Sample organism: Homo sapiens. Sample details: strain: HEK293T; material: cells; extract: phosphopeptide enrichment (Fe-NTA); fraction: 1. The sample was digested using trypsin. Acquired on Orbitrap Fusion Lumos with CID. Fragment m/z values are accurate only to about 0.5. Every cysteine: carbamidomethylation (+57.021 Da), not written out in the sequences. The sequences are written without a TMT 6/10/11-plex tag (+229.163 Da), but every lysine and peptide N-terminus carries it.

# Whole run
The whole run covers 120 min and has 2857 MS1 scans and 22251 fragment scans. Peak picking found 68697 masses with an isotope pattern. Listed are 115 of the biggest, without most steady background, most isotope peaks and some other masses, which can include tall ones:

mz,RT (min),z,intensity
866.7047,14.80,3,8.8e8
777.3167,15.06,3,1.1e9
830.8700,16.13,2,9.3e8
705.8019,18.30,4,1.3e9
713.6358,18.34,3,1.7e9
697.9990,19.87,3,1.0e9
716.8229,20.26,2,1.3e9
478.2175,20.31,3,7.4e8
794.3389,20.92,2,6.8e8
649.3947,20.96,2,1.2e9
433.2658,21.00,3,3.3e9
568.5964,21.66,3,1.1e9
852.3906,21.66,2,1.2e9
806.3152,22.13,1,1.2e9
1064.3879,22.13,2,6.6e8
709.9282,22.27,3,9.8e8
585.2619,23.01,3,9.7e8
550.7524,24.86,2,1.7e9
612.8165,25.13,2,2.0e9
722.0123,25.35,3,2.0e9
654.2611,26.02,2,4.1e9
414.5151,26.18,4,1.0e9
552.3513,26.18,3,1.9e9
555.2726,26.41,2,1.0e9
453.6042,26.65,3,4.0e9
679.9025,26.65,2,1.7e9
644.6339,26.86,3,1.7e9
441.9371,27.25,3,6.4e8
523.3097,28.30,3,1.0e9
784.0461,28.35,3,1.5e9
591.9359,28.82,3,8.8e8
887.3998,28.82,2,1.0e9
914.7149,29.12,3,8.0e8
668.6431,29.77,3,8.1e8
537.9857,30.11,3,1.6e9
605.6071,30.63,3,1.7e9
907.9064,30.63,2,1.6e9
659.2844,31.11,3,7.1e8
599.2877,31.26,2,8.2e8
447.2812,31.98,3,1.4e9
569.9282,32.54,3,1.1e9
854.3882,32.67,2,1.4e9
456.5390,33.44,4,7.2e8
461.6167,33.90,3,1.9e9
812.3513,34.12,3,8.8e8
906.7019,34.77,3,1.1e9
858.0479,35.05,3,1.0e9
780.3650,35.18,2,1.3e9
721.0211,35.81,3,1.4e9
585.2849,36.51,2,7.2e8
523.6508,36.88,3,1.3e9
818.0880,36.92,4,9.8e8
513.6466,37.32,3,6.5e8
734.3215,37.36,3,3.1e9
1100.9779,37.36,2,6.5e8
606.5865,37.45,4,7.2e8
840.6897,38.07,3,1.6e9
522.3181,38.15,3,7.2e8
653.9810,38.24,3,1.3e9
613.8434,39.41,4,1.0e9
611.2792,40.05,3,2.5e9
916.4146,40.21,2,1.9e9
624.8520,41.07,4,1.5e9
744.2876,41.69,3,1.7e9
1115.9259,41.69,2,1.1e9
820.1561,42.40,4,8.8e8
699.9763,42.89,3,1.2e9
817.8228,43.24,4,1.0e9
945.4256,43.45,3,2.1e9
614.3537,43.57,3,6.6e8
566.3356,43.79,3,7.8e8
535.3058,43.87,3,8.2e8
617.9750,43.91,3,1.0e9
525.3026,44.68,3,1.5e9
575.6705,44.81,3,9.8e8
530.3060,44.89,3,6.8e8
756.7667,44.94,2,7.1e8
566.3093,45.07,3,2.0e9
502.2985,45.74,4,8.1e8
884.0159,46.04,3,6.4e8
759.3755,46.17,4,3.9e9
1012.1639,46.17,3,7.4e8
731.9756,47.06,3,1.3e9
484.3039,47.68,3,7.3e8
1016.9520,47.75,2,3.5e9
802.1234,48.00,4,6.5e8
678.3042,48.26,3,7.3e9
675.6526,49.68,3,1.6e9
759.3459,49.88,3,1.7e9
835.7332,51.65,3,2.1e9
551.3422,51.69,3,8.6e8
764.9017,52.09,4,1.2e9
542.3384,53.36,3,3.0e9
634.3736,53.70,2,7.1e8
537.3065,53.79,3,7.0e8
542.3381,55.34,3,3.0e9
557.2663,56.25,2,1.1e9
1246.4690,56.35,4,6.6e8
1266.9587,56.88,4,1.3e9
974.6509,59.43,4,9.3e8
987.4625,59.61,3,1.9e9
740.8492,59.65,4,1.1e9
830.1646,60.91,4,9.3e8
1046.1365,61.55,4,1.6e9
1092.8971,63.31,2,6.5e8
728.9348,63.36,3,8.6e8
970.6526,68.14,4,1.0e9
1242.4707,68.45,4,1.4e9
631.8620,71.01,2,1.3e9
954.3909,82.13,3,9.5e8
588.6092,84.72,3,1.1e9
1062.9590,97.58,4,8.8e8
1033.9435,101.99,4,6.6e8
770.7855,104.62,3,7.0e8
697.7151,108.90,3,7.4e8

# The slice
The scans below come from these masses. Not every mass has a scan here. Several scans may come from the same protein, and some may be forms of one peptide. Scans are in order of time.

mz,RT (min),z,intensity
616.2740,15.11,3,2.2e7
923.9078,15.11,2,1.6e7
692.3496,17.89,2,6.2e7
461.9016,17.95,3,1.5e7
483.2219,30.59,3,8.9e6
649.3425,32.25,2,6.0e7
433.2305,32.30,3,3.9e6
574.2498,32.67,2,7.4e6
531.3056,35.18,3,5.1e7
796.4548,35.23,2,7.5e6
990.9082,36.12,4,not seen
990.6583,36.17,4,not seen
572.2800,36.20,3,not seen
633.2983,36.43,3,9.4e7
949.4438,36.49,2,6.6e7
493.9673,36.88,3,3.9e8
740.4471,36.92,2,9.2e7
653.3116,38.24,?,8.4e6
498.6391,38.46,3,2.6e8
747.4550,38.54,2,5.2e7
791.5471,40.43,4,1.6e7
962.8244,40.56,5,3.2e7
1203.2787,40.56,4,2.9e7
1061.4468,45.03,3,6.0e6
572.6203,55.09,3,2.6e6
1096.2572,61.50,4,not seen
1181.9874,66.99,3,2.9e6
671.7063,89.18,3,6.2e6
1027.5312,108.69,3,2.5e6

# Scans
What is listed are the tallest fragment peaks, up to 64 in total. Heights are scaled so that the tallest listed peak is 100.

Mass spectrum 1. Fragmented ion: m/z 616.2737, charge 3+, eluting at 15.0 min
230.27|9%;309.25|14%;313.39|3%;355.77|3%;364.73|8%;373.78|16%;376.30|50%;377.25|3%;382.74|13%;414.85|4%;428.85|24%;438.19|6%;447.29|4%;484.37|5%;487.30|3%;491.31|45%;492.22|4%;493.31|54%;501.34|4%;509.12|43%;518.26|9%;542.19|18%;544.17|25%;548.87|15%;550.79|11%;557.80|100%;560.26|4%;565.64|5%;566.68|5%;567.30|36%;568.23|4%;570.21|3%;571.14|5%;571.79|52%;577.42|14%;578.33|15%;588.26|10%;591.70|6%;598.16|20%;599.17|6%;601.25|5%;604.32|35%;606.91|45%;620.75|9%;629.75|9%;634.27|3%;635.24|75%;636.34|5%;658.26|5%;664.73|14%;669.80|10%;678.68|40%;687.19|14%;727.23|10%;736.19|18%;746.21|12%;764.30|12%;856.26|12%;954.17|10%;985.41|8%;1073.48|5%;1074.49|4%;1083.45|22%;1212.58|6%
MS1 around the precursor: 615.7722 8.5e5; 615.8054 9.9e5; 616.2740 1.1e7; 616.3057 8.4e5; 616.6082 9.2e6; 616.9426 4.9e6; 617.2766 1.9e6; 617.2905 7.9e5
Fragment matches: {"y1": 376.30, "y2": 491.31, "y3": 578.33, "y5": 764.30, "y5++": 382.74, "y6++": 447.29, "b4": 544.17, "b5": 601.25, "b6": 658.26, "b9": 1083.45, "b9++": 542.19, "b10": 1212.58, "b10++": 606.91, "b12++": 678.68, "y3-H2O": 560.26, "b8-H3PO4++": 428.85, "b9-H3PO4": 985.41, "b9-H3PO4++": 493.31, "b10-H3PO4++": 557.80, "b12-H3PO4++": 629.75, "b12-H2O++": 669.80, "b13-H3PO4++": 687.19, "b11++ or y4": 635.24, "y1 isotope": 377.25, "y2 isotope": 492.22}
Likeliest peptide: AGGEGGS(ph)EEEGSDK
Probability correct: 0.99
From: Neurofilament medium polypeptide (NEFM, P07197)

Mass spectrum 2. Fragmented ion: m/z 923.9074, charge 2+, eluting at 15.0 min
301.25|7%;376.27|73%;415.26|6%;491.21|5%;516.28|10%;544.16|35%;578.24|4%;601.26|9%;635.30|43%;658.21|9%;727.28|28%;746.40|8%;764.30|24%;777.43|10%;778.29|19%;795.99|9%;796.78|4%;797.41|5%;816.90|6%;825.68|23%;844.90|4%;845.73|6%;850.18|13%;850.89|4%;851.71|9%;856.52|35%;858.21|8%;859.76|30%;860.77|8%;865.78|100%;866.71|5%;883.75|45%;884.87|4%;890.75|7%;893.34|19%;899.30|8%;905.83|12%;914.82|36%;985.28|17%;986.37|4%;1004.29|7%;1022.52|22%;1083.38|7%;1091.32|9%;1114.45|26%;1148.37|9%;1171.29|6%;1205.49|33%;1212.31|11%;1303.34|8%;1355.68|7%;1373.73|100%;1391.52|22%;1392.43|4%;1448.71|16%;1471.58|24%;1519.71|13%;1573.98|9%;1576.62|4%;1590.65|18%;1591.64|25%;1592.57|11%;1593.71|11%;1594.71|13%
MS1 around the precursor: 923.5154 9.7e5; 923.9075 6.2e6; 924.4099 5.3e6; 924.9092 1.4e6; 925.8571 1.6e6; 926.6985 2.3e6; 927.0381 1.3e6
The same neutral mass as scan 1, at another charge and at about the same time. The peaks in common include that scan's b5, b6, b9, b10, y1, y2, y3 and y5.
Fragment matches: {"y1": 376.27, "y2": 491.21, "y3": 578.24, "y4": 635.30, "y5": 764.30, "y6": 893.34, "y7": 1022.52, "y10": 1303.34, "b1": 301.25, "b3": 415.26, "b4": 544.16, "b5": 601.26, "b6": 658.21, "b9": 1083.38, "b10": 1212.31, "b13": 1471.58, "y5-H2O": 746.40, "y7-H2O": 1004.29, "y8-H3PO4": 1091.32, "y9-H3PO4": 1148.37, "y10-H3PO4": 1205.49, "y12-H3PO4": 1391.52, "y13-H3PO4": 1448.71, "b7-H3PO4": 727.28, "b8-H3PO4": 856.52, "b9-H3PO4": 985.28, "b10-H3PO4": 1114.45, "b13-H3PO4": 1373.73, "a4": 516.28, "a7": 797.41, "precursor-H2O++": 914.82, "b9-H3PO4 isotope": 986.37, "y12-H3PO4 isotope": 1392.43}
Likeliest peptide: AGGEGGS(ph)EEEGSDK
Probability correct: 0.99
From: Neurofilament medium polypeptide (NEFM, P07197)

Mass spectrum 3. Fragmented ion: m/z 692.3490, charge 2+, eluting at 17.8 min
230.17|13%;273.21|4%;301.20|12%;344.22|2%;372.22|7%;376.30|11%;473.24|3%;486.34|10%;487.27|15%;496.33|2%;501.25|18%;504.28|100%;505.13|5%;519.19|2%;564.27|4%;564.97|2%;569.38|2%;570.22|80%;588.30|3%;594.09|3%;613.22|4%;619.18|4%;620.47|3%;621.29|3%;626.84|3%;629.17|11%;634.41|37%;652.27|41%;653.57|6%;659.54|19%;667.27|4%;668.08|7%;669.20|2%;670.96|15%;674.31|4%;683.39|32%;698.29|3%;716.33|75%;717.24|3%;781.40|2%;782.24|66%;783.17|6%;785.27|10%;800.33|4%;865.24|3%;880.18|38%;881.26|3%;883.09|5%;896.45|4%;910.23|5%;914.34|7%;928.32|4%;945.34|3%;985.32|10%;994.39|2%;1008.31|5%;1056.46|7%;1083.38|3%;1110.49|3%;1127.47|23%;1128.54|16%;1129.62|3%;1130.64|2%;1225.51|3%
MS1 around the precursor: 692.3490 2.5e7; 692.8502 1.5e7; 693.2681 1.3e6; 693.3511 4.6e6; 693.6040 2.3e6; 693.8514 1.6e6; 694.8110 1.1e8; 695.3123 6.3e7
Fragment matches: {"y1": 376.30, "y2": 504.28, "y3": 619.18, "y4": 716.33, "y7": 1083.38, "b1": 301.20, "b2": 372.22, "b3": 501.25, "b6": 880.18, "b7": 1008.31, "y2-H2O": 486.34, "y2-NH3": 487.27, "y4-H2O": 698.29, "y5-H3PO4": 785.27, "y6-H3PO4": 914.34, "y6-H2O": 994.39, "b4-H3PO4": 570.22, "b5-H3PO4": 667.27, "b6-H3PO4": 782.24, "a1": 273.21, "a2": 344.22, "a3": 473.24, "precursor-H2O++": 683.39, "y2 isotope": 505.13, "y4 isotope": 717.24, "b6-H3PO4 isotope": 783.17, "b6 isotope": 881.26}
Likeliest peptide: AAES(ph)PDQK
Probability correct: 0.99
From: Monocarboxylate transporter 1 (SLC16A1, P53985)

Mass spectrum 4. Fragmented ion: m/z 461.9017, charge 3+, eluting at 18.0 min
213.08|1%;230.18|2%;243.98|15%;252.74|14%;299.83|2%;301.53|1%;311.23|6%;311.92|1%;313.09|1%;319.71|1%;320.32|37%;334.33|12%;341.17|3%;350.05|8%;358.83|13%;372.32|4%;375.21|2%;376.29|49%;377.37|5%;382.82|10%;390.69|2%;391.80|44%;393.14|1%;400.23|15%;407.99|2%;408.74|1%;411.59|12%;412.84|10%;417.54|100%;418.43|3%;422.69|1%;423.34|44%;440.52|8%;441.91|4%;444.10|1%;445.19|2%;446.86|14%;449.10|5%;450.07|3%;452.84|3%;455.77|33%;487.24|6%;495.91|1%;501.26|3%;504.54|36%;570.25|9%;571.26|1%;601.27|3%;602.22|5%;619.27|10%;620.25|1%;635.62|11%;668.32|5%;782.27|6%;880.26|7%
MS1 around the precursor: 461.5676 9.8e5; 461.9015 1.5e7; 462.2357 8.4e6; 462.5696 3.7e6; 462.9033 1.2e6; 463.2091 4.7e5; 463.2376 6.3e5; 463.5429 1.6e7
Same neutral mass as scan 3, in a different charge state and at about the same time. Recurring here: that scan's b2, b3, b6, y1 and y3.
Fragment matches: {"y1": 376.29, "y2++": 252.74, "y3": 619.27, "y4++": 358.83, "b2": 372.32, "b3": 501.26, "b4": 668.32, "b6": 880.26, "b6++": 440.52, "y2-NH3": 487.24, "y3-H2O": 601.27, "y3-NH3": 602.22, "b4-H3PO4": 570.25, "b5-H3PO4++": 334.33, "b6-H3PO4": 782.27, "b6-H3PO4++": 391.80, "y2 or b7++": 504.54, "y1 isotope": 377.37, "b4-H3PO4 isotope": 571.26, "y3 isotope": 620.25}
Likeliest peptide: AAES(ph)PDQK
Probability correct: 0.99
From: Monocarboxylate transporter 1 (SLC16A1, P53985)

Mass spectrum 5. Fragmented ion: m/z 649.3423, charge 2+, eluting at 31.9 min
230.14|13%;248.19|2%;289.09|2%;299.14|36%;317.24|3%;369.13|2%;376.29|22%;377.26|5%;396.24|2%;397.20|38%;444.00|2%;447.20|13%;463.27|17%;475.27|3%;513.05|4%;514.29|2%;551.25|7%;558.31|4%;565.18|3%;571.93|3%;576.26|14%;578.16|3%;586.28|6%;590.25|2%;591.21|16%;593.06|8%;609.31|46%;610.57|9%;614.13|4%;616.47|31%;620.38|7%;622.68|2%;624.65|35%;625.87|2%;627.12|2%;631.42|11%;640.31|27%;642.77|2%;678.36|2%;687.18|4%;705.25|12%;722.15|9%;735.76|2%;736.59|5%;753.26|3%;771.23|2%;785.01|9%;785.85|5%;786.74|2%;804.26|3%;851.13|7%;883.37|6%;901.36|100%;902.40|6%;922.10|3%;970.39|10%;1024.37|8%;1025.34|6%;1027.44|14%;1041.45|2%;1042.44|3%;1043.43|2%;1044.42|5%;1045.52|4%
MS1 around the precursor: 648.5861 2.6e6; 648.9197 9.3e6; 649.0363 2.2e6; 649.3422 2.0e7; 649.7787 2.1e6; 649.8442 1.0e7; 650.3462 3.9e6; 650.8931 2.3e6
Fragment matches: {"y1": 376.29, "y2": 447.20, "y3": 576.26, "y4": 705.25, "y5": 804.26, "y6": 901.36, "b1": 397.20, "b3": 593.06, "b4": 722.15, "b5": 851.13, "y3-H2O": 558.31, "y4-H2O": 687.18, "y6-H2O": 883.37, "b2-H3PO4": 396.24, "b5-H3PO4": 753.26, "a1": 369.13, "a3": 565.18, "precursor-H2O++": 640.31, "y1 isotope": 377.26, "y6 isotope": 902.40}
Likeliest peptide: S(ph)PVEEAK
Probability correct: 0.99
From: Neurofilament medium polypeptide (NEFM, P07197)

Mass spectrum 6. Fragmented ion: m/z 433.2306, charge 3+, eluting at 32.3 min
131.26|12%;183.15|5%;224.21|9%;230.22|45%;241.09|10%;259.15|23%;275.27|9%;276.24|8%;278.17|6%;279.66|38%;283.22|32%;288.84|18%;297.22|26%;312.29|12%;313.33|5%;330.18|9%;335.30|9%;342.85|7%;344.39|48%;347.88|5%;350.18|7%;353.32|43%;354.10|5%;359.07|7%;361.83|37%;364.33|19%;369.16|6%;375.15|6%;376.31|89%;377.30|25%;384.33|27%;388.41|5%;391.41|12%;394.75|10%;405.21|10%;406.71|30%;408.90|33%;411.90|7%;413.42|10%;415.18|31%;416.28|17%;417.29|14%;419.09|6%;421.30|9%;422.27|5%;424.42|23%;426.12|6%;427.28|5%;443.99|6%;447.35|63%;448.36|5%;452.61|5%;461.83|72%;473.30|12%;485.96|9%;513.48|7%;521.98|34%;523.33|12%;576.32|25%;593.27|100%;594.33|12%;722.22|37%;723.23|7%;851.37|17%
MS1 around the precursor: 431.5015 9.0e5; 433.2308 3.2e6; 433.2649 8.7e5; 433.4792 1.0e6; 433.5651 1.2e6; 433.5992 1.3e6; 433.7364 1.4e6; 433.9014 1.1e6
The same neutral mass as scan 5, at another charge and at about the same time. Recurring here: that scan's b3, b4, b5, y1, y2 and y3.
Fragment matches: {"y1": 376.31, "y2": 447.35, "y2++": 224.21, "y3": 576.32, "y3++": 288.84, "y4++": 353.32, "b3": 593.27, "b4": 722.22, "b4++": 361.83, "b5": 851.37, "b5++": 426.12, "b6++": 461.83, "a1": 369.16, "y2 isotope": 448.36, "b3 isotope": 594.33, "b4 isotope": 723.23}
Likeliest peptide: S(ph)PVEEAK
Probability correct: 0.90
From: Neurofilament medium polypeptide (NEFM, P07197)

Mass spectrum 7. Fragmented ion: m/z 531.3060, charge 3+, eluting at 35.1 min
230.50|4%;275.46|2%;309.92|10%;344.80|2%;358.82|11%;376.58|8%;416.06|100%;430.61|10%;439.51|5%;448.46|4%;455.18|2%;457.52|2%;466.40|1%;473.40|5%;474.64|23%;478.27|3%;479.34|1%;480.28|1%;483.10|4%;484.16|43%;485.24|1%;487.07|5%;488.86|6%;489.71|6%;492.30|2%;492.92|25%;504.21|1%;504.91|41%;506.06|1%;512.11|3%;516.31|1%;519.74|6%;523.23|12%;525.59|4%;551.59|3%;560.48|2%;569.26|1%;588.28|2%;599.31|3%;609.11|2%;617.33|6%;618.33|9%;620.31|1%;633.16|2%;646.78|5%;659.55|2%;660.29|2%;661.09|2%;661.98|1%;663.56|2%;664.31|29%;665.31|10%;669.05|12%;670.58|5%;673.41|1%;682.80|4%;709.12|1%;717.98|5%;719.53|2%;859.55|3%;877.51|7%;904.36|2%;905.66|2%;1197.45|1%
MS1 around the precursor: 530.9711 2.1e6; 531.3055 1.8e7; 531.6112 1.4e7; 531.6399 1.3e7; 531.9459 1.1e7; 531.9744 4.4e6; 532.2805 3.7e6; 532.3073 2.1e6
Fragment matches: {"y1": 376.58, "y3++": 416.06, "y6++": 617.33, "b2": 473.40, "b5": 859.55, "b5++": 430.61, "y5-H2O++": 551.59, "precursor-H2O+++": 525.59}
Likeliest peptide: ENCEPKK
Probability correct: 0.90
From: Dyslexia-associated protein KIAA0319 (KIAA0319, Q5VV43)

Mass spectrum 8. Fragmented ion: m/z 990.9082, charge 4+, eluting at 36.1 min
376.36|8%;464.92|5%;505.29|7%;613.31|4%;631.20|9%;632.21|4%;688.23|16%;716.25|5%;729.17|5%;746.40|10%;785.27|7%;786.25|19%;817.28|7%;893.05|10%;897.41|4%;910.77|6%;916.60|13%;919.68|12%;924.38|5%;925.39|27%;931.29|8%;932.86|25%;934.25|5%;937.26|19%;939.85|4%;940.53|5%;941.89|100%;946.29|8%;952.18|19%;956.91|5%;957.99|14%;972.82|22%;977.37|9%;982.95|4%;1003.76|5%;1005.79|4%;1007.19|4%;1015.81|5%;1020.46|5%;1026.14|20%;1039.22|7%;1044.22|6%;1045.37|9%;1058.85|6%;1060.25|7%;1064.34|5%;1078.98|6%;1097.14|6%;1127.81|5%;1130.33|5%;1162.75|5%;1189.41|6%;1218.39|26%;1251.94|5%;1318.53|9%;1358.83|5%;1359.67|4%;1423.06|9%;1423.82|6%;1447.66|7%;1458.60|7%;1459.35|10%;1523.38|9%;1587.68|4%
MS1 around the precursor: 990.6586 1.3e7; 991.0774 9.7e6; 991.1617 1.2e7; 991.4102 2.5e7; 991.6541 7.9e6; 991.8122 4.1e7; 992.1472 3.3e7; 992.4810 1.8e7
Fragment matches: {"y1": 376.36, "y2": 505.29, "y5": 786.25, "y12++": 941.89, "y13++": 977.37, "b4": 746.40, "b6": 931.29, "b7": 1060.25, "b8": 1189.41, "b9": 1318.53, "b10": 1447.66, "b17++": 1218.39, "b20++": 1423.06, "b21++": 1458.60, "b22++": 1523.38, "b23++": 1587.68, "y5-H3PO4": 688.23, "y6-H3PO4": 817.28, "y6-H2O": 897.41, "y12-H3PO4++": 893.05, "y14-H3PO4++": 956.91, "y16-H3PO4++": 1078.98, "b5-H2O": 785.27, "y4-H3PO4 or y10-H3PO4++": 631.20}
Likeliest peptide: EEEEGQEEEEEEDEGAKS(ph)DQAEEGGS(ph)EK with an M+1 precursor
Probability correct: 0.99
From: Neurofilament medium polypeptide (NEFM, P07197)

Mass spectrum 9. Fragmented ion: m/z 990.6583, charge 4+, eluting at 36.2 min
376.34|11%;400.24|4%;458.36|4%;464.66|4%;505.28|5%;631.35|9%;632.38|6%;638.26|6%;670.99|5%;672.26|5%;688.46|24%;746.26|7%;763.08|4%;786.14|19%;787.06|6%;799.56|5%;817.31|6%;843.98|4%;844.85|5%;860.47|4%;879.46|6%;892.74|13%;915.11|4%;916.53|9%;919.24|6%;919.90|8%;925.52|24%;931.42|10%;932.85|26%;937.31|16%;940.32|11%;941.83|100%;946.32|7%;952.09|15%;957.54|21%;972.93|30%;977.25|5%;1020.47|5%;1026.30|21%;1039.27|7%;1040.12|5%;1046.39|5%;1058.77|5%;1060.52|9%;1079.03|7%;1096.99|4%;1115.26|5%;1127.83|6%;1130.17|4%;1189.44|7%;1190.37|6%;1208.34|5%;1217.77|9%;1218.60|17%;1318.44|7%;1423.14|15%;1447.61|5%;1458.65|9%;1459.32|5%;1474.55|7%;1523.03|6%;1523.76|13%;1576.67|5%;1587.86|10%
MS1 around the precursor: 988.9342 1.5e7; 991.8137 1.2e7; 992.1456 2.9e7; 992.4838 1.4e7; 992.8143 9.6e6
Fragment matches: {"y1": 376.34, "y2": 505.28, "y3": 672.26, "y5": 786.14, "y6++": 458.36, "y12++": 941.83, "b4": 746.26, "b6": 931.42, "b7": 1060.52, "b8": 1189.44, "b9": 1318.44, "b10": 1447.61, "b11": 1576.67, "b20++": 1423.14, "b21++": 1458.65, "b23++": 1587.86, "y4-H3PO4": 631.35, "y5-H3PO4": 688.46, "y6-H3PO4": 817.31, "y16-H3PO4++": 1079.03, "y18-H3PO4++": 1208.34, "y5 isotope": 787.06, "b8 isotope": 1190.37}
Likeliest peptide: EEEEGQEEEEEEDEGAKS(ph)DQAEEGGS(ph)EK
Probability correct: 0.99
From: Neurofilament medium polypeptide (NEFM, P07197)

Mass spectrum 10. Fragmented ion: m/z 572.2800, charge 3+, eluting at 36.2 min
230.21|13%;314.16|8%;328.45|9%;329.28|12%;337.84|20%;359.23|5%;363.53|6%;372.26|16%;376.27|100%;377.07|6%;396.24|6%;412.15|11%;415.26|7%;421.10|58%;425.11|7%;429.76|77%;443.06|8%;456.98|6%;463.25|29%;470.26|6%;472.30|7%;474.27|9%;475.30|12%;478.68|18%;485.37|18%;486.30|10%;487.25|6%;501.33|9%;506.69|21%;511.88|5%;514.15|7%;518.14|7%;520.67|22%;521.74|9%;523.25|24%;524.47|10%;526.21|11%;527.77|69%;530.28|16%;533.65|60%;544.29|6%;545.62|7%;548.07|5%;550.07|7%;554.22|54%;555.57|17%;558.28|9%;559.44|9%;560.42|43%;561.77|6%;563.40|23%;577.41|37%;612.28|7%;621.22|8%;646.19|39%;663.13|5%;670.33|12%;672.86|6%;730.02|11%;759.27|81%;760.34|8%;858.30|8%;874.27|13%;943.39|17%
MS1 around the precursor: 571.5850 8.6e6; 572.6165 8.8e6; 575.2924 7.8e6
Fragment matches: {"y1": 376.27, "y2": 463.25, "y3": 577.41, "y4++": 337.84, "y5++": 421.10, "y6++": 478.68, "b4": 646.19, "b5": 759.27, "b6": 874.27, "y5-H3PO4++": 372.26, "y6-H3PO4": 858.30, "y6-H3PO4++": 429.76, "b7-H3PO4": 943.39, "b7-H3PO4++": 472.30, "b8-H3PO4++": 520.67, "b10-H3PO4++": 621.22, "y1 isotope": 377.07, "b5 isotope": 760.34}
Likeliest peptide: ESEALDS(ph)PNSK
Probability correct: 0.99
From: Ataxin-1-like (ATXN1L, P0C7T5)

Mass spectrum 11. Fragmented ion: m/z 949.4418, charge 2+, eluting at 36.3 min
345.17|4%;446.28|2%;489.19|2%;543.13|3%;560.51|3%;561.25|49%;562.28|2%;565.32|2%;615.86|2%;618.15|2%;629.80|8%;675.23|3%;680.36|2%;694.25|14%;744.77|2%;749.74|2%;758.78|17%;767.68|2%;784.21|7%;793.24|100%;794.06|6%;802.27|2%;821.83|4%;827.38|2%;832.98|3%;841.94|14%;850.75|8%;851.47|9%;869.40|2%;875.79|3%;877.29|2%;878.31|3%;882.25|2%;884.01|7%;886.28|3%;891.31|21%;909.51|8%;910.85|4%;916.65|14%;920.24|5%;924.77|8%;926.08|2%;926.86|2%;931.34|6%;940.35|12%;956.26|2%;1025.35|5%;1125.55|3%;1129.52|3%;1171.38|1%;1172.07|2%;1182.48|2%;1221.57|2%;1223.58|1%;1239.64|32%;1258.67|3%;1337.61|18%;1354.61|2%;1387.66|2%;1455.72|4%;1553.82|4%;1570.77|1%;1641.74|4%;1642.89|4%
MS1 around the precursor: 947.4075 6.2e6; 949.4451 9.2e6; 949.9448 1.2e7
Fragment matches: {"y10": 1337.61, "y12": 1553.82, "b1": 345.17, "b3": 561.25, "b4": 618.15, "b5": 675.23, "b7": 1129.52, "b8": 1258.67, "b9": 1387.66, "b9++": 694.25, "b10++": 758.78, "b12++": 891.31, "y8-H3PO4": 1125.55, "y9-H3PO4": 1182.48, "y10-H3PO4": 1239.64, "y11-H3PO4": 1354.61, "y12-H3PO4": 1455.72, "b3-H2O": 543.13, "b11-H3PO4++": 793.24, "b12-H3PO4++": 841.94, "precursor-H2O++": 940.35, "b3 isotope": 562.28}
Likeliest peptide: DTDGGPKEEES(ph)PV
Probability correct: 0.99
From: Monocarboxylate transporter 1 (SLC16A1, P53985)

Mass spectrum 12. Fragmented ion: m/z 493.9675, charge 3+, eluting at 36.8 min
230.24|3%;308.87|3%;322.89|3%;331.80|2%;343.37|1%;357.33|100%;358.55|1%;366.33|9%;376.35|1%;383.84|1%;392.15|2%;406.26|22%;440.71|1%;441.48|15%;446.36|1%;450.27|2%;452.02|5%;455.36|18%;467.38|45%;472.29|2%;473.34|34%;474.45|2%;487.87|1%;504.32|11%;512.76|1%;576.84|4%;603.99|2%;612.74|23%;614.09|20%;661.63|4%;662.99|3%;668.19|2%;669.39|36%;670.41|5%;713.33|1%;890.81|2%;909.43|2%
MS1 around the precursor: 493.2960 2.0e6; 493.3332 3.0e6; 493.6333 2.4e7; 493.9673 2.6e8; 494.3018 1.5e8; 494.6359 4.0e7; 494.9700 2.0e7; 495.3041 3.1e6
Fragment matches: {"y2": 473.34, "y4": 669.39, "b2++": 322.89, "b3-H3PO4++": 357.33, "b3++ or b4-H3PO4++": 406.26, "b5++ or b6-H3PO4++": 504.32, "y2 isotope": 474.45, "y4 isotope": 670.41}
Likeliest peptide: GKS(ph)PVPK
Probability correct: 0.95
From: Neurofilament medium polypeptide (NEFM, P07197)

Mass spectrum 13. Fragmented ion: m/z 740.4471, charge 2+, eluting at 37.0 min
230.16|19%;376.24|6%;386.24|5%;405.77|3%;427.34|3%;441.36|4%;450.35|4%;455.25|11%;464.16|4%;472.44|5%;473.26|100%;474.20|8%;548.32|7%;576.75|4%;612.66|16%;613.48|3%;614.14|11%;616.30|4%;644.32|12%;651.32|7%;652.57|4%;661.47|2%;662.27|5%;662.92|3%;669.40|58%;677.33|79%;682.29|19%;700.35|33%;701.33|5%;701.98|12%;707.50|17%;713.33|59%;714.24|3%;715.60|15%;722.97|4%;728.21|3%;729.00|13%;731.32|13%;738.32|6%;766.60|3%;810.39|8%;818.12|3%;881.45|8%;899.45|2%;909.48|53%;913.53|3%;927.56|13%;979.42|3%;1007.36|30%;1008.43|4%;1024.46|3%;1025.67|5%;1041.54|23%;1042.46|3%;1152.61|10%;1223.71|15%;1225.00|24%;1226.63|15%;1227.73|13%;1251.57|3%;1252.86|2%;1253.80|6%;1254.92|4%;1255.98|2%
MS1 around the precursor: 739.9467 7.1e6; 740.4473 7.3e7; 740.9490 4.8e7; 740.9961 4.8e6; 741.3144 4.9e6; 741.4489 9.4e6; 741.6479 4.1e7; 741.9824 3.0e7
Fragment matches: {"y1": 376.24, "y2": 473.26, "y4": 669.40, "b2": 644.32, "b5": 1007.36, "y4-H2O": 651.32, "y5-H3PO4": 738.32, "y6-H3PO4++": 548.32, "b3-H3PO4": 713.33, "b4-H3PO4": 810.39, "b4-H3PO4++": 405.77, "b5-H3PO4": 909.48, "a2": 616.30, "y2-H2O or b5-H3PO4++": 455.25, "precursor-H2O++": 731.32, "y2 isotope": 474.20, "b3-H3PO4 isotope": 714.24, "b5 isotope": 1008.43}
Likeliest peptide: GKS(ph)PVPK
Probability correct: 0.99
From: Neurofilament medium polypeptide (NEFM, P07197)

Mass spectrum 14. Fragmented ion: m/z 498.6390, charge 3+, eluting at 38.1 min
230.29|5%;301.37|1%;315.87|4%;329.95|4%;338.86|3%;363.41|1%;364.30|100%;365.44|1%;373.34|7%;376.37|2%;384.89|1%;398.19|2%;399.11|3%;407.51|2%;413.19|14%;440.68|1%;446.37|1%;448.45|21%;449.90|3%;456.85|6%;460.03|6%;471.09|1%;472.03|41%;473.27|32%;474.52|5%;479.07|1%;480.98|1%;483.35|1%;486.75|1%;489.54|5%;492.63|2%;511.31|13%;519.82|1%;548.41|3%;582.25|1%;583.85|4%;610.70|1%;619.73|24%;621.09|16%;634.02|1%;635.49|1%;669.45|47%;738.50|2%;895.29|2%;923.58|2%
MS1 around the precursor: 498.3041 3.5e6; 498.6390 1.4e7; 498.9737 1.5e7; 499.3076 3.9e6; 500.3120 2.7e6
Fragment matches: {"y1": 376.37, "y4": 669.45, "b2++": 329.95, "b5++": 511.31, "y5-H3PO4": 738.50, "y6-H3PO4++": 548.41, "b3-H3PO4++": 364.30, "b5-H3PO4": 923.58, "b3++ or b4-H3PO4++": 413.19}
Likeliest peptide: AKS(ph)PVPK
Probability correct: 0.98
From: Neurofilament medium polypeptide (NEFM, P07197)

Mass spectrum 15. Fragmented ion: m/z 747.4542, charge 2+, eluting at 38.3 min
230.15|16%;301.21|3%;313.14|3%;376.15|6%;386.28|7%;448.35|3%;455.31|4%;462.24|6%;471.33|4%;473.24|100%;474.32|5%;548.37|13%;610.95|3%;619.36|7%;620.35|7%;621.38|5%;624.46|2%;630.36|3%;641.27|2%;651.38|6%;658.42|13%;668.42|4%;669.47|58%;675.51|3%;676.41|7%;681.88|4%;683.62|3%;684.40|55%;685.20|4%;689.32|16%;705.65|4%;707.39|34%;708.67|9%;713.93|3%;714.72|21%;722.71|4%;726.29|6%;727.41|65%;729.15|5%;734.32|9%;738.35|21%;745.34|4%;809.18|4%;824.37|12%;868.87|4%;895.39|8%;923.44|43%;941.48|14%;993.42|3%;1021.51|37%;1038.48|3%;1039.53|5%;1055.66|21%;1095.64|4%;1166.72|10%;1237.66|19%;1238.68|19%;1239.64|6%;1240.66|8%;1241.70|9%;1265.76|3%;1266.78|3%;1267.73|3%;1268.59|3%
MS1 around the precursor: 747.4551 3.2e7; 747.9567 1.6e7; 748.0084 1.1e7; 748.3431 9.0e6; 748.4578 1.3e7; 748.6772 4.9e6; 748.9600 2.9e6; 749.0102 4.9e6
Fragment matches: {"y1": 376.15, "y2": 473.24, "y4": 669.47, "b1": 301.21, "b2": 658.42, "b5": 1021.51, "y2-H2O": 455.31, "y4-H2O": 651.38, "y6-H3PO4": 1095.64, "y6-H3PO4++": 548.37, "b2-NH3": 641.27, "b3-H3PO4": 727.41, "b4-H3PO4": 824.37, "b5-H3PO4": 923.44, "a2": 630.36, "y2 isotope": 474.32}
Likeliest peptide: AKS(ph)PVPK
Probability correct: 0.99
From: Neurofilament medium polypeptide (NEFM, P07197)

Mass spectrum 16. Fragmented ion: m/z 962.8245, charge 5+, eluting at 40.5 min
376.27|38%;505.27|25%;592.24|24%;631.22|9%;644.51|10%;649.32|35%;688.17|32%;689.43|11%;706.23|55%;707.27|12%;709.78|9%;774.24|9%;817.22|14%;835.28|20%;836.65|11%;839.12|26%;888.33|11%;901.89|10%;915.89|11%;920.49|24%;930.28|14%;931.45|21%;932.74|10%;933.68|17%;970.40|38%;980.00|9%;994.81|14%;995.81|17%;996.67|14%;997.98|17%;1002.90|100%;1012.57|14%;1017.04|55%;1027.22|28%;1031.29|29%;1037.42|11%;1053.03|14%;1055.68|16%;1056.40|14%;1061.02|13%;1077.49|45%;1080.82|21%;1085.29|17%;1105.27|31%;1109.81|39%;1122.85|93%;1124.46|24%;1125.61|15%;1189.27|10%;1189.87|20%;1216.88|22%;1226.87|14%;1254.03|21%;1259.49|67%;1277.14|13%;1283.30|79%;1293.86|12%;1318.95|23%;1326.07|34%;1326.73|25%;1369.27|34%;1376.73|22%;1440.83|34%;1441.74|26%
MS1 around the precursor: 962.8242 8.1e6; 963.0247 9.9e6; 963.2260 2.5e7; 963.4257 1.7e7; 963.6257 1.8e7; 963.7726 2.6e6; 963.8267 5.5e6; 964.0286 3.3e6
Fragment matches: {"y1": 376.27, "y2": 505.27, "y3": 592.24, "y4": 649.32, "y5": 706.23, "y6": 835.28, "y12++": 901.89, "b8++": 709.78, "b9++": 774.24, "b10++": 839.12, "b12++": 931.45, "b17++": 1254.03, "b20++": 1440.83, "b23+++": 1122.85, "b26+++": 1259.49, "b28+++": 1326.07, "b29+++": 1369.27, "y18++ or b25+++": 1216.88, "y5 isotope": 707.27}
Likeliest peptide: EEEGEKEEEEGQEEEEEEDEGAKS(ph)DQAEEGGSEK
Probability correct: 0.99
From: Neurofilament medium polypeptide (NEFM, P07197)

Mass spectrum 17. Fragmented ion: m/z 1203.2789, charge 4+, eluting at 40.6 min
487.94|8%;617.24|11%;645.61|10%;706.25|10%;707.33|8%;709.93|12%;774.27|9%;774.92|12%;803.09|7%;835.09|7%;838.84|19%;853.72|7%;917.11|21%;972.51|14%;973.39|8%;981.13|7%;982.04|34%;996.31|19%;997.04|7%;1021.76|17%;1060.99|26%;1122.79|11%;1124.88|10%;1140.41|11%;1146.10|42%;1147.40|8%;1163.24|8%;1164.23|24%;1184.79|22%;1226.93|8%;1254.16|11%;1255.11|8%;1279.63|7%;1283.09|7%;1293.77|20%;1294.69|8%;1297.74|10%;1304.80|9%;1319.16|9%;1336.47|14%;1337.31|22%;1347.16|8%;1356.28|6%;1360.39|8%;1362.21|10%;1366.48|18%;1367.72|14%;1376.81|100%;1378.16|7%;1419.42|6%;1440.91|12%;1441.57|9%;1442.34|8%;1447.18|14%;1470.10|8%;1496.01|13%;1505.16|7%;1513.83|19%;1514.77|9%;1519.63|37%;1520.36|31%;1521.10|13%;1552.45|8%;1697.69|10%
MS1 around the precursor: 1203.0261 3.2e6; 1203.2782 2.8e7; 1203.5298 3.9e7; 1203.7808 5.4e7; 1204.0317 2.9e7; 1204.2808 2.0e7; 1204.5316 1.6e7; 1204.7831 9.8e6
The same neutral mass as scan 16, in a different charge state and at about the same time. The peaks in common include that scan's b8++, b9++, b10++, b17++, b20++, b23+++ and y5.
Fragment matches: {"y5": 706.25, "b3": 617.24, "b7++": 645.61, "b8++": 709.93, "b9++": 774.27, "b10++": 838.84, "b13++": 996.31, "b17++": 1254.16, "b20++": 1440.91, "b23+++": 1122.79, "b27+++": 1283.09, "y14-H3PO4++": 917.11}
Likeliest peptide: EEEGEKEEEEGQEEEEEEDEGAKS(ph)DQAEEGGSEK
Probability correct: 0.75
Other possibilities: EEEGEKEEEEGQEEEEEEDEGAKSDQAEEGGS(ph)EK - 0.25
Localization is not certain.
From: Neurofilament medium polypeptide (NEFM, P07197)

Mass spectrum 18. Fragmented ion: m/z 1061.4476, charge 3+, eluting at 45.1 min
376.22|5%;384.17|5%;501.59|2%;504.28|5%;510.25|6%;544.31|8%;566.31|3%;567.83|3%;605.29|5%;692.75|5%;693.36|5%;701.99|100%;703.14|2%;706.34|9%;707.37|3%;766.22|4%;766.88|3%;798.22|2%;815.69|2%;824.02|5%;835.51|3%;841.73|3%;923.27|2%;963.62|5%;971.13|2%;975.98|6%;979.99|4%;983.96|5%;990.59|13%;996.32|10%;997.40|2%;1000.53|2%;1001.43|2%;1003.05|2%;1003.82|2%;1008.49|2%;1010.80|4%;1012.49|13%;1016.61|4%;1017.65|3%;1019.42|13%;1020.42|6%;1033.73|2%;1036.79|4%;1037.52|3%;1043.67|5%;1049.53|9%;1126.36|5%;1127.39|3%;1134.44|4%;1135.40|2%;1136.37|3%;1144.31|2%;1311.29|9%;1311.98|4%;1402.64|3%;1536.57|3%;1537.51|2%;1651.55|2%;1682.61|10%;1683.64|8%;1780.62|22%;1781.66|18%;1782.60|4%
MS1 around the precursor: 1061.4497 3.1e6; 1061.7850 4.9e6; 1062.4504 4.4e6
Fragment matches: {"y1": 376.22, "y2": 504.28, "y3": 605.29, "y4": 706.34, "y5": 835.51, "y7": 1019.42, "y7++": 510.25, "y8": 1134.44, "y8++": 567.83, "y11": 1402.64, "y11++": 701.99, "y12++": 766.22, "y13++": 824.02, "b6": 997.40, "b7": 1126.36, "b11": 1536.57, "b12": 1651.55, "b13": 1780.62, "y17-H3PO4++": 979.99, "b13-H3PO4": 1682.61, "b13-H3PO4++": 841.73, "b16-H3PO4++": 975.98, "y4 isotope": 707.37, "y7 isotope": 1020.42, "b7 isotope": 1127.39, "y8 isotope": 1135.40, "b11 isotope": 1537.51, "b13-H3PO4 isotope": 1683.64, "b13 isotope": 1781.66}
Likeliest peptide: EQLS(ph)ETEGS(ph)GEDEPGNDPSETTQK
Probability correct: 0.80
Other possibilities: EQLSET(ph)EGS(ph)GEDEPGNDPSETTQK - 0.15
Localization is not certain.
From: Ubiquitin carboxyl-terminal hydrolase 4 (USP4, Q13107)

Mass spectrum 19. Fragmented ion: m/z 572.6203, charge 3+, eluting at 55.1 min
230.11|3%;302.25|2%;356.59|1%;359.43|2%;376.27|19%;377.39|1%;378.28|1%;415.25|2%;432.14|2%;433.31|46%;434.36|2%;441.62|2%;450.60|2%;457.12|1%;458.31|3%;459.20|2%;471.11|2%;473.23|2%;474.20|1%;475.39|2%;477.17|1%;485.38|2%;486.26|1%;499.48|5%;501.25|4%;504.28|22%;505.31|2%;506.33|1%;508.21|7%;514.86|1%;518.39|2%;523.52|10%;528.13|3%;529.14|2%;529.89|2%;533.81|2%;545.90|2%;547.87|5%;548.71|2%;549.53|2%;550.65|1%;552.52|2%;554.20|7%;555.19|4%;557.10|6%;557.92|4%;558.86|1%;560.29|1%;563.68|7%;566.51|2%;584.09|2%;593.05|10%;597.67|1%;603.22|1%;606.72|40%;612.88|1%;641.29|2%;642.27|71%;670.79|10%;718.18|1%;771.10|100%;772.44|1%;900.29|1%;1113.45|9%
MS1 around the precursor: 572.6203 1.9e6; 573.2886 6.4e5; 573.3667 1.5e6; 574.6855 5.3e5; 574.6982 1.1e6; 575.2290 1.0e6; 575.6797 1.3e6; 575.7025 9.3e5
Fragment matches: {"y1": 376.27, "y2": 433.31, "y3": 504.28, "b7": 1113.45, "b8++": 606.72, "b9++": 642.27, "y8-H3PO4++": 501.25, "b7-H3PO4++": 508.21, "b9-H3PO4++": 593.05, "y1 isotope": 377.39, "y3 isotope": 505.31}
Likeliest peptide: EEET(ph)SIDVAGK
Probability correct: 0.65
Other possibilities: EEETS(ph)IDVAGK - 0.35
Localization is not certain.
From: Monocarboxylate transporter 1 (SLC16A1, P53985)

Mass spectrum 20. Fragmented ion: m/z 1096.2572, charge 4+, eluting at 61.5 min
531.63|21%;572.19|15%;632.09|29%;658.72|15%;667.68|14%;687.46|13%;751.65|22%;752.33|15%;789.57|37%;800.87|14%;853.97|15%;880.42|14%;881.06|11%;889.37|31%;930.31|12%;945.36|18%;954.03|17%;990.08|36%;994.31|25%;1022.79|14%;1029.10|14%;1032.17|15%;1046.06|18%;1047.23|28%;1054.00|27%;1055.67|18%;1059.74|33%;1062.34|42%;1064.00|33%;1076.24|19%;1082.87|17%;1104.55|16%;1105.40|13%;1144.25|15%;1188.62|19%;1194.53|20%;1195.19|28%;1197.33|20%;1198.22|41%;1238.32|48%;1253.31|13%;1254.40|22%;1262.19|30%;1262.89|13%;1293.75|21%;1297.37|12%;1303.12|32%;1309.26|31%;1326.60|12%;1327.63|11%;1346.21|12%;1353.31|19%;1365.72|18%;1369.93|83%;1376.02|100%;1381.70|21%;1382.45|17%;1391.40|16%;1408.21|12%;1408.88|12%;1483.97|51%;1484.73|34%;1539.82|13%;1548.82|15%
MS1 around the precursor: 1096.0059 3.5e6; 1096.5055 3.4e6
Fragment matches: {"y7": 1262.89, "y7++": 632.09, "y10++": 789.57, "y11++": 853.97, "y12++": 889.37, "y13++": 954.03, "y15++": 1054.00, "y16++": 1104.55, "y19++": 1262.19, "y20++": 1326.60, "y23++": 1483.97, "b10++": 800.87, "b14++": 1022.79, "b4-H3PO4": 572.19, "b9-H3PO4++": 687.46, "b12-H3PO4++": 880.42, "b21-H3PO4++": 1353.31, "b30-H3PO4+++": 1303.12, "b19-H3PO4++ or y19-H2O++": 1253.31, "b22-H3PO4++ or y21-H2O++": 1381.70}
Likeliest peptide: EGS(ph)SEKEEGEQEEGETEAEAEGEEAEAKEEK with an M+2 precursor
Probability correct: 0.50
Other possibilities: EGSS(ph)EKEEGEQEEGETEAEAEGEEAEAKEEK with an M+2 precursor - 0.45
Localization is not certain.
From: Neurofilament medium polypeptide (NEFM, P07197)

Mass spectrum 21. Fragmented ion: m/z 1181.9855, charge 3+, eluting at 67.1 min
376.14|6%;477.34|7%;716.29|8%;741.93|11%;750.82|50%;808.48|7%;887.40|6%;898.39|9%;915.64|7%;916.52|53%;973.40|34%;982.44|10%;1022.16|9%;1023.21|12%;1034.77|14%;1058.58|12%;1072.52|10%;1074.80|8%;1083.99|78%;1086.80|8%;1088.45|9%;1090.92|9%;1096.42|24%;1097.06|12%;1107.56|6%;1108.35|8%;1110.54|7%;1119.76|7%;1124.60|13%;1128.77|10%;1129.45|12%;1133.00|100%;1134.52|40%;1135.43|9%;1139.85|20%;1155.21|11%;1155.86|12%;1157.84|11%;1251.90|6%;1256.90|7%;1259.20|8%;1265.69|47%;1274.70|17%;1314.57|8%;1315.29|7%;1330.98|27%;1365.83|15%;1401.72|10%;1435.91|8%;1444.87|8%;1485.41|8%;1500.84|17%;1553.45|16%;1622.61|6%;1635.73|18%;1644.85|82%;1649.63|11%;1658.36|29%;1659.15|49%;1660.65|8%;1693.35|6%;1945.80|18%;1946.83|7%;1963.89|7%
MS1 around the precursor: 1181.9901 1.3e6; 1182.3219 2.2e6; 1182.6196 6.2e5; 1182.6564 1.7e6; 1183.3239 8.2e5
Fragment matches: {"y1": 376.14, "y2": 477.34, "y6": 916.52, "y8": 1330.98, "y10": 1500.84, "y10++": 750.82, "y11++": 808.48, "b2": 716.29, "b12++": 1072.52, "b13++": 1107.56, "y6-H2O": 898.39, "y7-NH3": 1256.90, "y10-H2O++": 741.93, "y19-H3PO4++": 1365.83, "b11-H3PO4++": 973.40, "b13-H3PO4++": 1058.58, "b15-H3PO4++": 1265.69, "b18-H3PO4++": 1435.91, "y9 or b6-NH3": 1401.72}
Likeliest peptide: KESKEEETS(ph)IDVAGKPNEVTK
Probability correct: 0.45
Other possibilities: KES(ph)KEEETSIDVAGKPNEVTK - 0.30; KESKEEET(ph)SIDVAGKPNEVTK - 0.25
Localization is not certain.
From: Monocarboxylate transporter 1 (SLC16A1, P53985)

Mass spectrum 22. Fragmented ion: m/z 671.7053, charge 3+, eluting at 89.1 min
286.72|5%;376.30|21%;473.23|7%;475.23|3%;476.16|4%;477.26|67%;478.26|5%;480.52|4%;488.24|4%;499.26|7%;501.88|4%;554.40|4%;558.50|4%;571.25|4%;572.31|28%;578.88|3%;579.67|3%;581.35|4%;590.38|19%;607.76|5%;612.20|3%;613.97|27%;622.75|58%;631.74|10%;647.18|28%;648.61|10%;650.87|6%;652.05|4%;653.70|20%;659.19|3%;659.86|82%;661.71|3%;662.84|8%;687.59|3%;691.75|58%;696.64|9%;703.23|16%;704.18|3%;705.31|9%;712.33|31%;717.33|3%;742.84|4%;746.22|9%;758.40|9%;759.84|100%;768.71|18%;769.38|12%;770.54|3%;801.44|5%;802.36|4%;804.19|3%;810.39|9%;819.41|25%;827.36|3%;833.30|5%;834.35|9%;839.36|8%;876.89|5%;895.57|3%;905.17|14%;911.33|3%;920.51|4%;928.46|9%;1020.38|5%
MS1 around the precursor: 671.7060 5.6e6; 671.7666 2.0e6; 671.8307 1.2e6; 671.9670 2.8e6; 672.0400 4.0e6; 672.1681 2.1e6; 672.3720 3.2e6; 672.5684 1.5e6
Fragment matches: {"y1": 376.30, "y2": 477.26, "y4": 691.75, "y10++": 647.18, "b5": 834.35, "b7": 1020.38, "b8++": 554.40, "b11++": 712.33, "b12++": 768.71, "y3-H2O": 572.31, "y5-H2O": 801.44, "b12-H2O++": 759.84, "b13-H2O++": 810.39, "y3 or y9++": 590.38, "y5 or b13++": 819.41, "y2 isotope": 478.26}
Likeliest peptide: NS(ph)PLLSVSSQTITK
Probability correct: 0.60
Other possibilities: NSPLLS(ph)VSSQTITK - 0.25; NSPLLSVS(ph)SQTITK - 0.10
Localization is not certain.
From: RING finger protein 214 (RNF214, Q8ND24)

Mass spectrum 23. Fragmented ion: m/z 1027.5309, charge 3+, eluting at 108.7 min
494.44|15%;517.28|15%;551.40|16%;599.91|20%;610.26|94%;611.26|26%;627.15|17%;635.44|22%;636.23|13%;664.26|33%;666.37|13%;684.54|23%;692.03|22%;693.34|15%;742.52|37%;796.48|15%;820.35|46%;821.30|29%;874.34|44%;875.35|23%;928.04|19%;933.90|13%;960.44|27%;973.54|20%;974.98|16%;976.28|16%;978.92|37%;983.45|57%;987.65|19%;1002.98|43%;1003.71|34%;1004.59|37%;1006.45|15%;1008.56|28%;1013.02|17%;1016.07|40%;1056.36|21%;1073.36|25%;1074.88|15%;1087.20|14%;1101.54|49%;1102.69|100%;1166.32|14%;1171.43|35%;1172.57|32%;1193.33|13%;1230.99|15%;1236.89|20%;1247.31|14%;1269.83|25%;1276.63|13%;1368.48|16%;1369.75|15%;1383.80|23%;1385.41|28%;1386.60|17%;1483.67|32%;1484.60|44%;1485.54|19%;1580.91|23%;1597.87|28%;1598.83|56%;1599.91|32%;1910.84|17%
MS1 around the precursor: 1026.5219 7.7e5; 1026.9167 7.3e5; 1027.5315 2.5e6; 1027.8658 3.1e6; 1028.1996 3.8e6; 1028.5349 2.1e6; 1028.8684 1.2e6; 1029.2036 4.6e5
Fragment matches: {"y6": 610.26, "y8": 820.35, "y11": 1171.43, "y14": 1483.67, "y14++": 742.52, "b3": 517.28, "b4": 664.26, "b6": 874.34, "b7": 987.65, "b8": 1101.54, "b8++": 551.40, "b9++": 599.91, "b10++": 635.44, "b11++": 692.03, "b13": 1597.87, "b17++": 1003.71, "y10-H2O": 1056.36, "y11-H3PO4": 1073.36, "y13-H2O": 1368.48, "y6 isotope": 611.26, "y8 isotope": 821.30, "b6 isotope": 875.35, "y11 isotope": 1172.57}
Likeliest peptide: SLSFPILNPALSQPSQPS(ph)SPLPGSHGR
Probability correct: 0.50
Other possibilities: SLSFPILNPALSQPSQPSS(ph)PLPGSHGR - 0.35
Localization is not certain.
From: RING finger protein 214 (RNF214, Q8ND24)

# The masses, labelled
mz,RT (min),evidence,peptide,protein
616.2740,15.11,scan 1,AGGEGGS(ph)EEEGSDK,NEFM
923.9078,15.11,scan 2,AGGEGGS(ph)EEEGSDK,NEFM
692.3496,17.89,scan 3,AAES(ph)PDQK,SLC16A1
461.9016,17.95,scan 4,AAES(ph)PDQK,SLC16A1
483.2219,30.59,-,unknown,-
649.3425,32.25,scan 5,S(ph)PVEEAK,NEFM
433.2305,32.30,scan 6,S(ph)PVEEAK,NEFM
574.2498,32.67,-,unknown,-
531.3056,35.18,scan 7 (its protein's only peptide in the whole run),ENCEPKK,KIAA0319 (rests on one peptide)
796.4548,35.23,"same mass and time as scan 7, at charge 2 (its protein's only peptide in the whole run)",ENCEPKK,KIAA0319 (rests on one peptide)
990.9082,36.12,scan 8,EEEEGQEEEEEEDEGAKS(ph)DQAEEGGS(ph)EK with an M+1 precursor,NEFM
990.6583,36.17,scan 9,EEEEGQEEEEEEDEGAKS(ph)DQAEEGGS(ph)EK,NEFM
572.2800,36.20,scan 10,ESEALDS(ph)PNSK,ATXN1L
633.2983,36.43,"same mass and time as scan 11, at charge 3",DTDGGPKEEES(ph)PV,SLC16A1
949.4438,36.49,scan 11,DTDGGPKEEES(ph)PV,SLC16A1
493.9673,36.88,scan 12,GKS(ph)PVPK,NEFM
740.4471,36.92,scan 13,GKS(ph)PVPK,NEFM
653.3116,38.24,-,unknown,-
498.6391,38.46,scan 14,AKS(ph)PVPK,NEFM
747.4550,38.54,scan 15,AKS(ph)PVPK,NEFM
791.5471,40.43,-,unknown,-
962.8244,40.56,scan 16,EEEGEKEEEEGQEEEEEEDEGAKS(ph)DQAEEGGSEK,NEFM
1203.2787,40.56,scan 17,EEEGEKEEEEGQEEEEEEDEGAKS(ph)DQAEEGGSEK (site uncertain),NEFM
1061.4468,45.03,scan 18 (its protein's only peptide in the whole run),EQLS(ph)ETEGS(ph)GEDEPGNDPSETTQK (site uncertain),USP4 (rests on one peptide)
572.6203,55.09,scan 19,EEET(ph)SIDVAGK (site uncertain),SLC16A1
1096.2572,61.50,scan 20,EGS(ph)SEKEEGEQEEGETEAEAEGEEAEAKEEK with an M+2 precursor (site uncertain),NEFM
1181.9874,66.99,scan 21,KESKEEETS(ph)IDVAGKPNEVTK (site uncertain),SLC16A1
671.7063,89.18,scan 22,NS(ph)PLLSVSSQTITK (site uncertain),RNF214
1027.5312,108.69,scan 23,SLSFPILNPALSQPSQPS(ph)SPLPGSHGR (site uncertain),RNF214

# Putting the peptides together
- Scans 1, 2, 5, 6, 8, 9, 12, 13, 14, 15, 16, 17 and 20: 7 peptides of Neurofilament medium polypeptide (NEFM, P07197). These scans cover residues 522-586, 613-619, 626-632, 685-691 and 777-790 of its 916 residues.
- Scans 3, 4, 11, 19 and 21: 4 peptides of Monocarboxylate transporter 1 (SLC16A1, P53985). These scans cover residues 459-500 of its 500 residues.
- Scans 22 and 23: 2 peptides of RING finger protein 214 (RNF214, Q8ND24). These scans cover residues 46-59 and 483-509 of its 703 residues.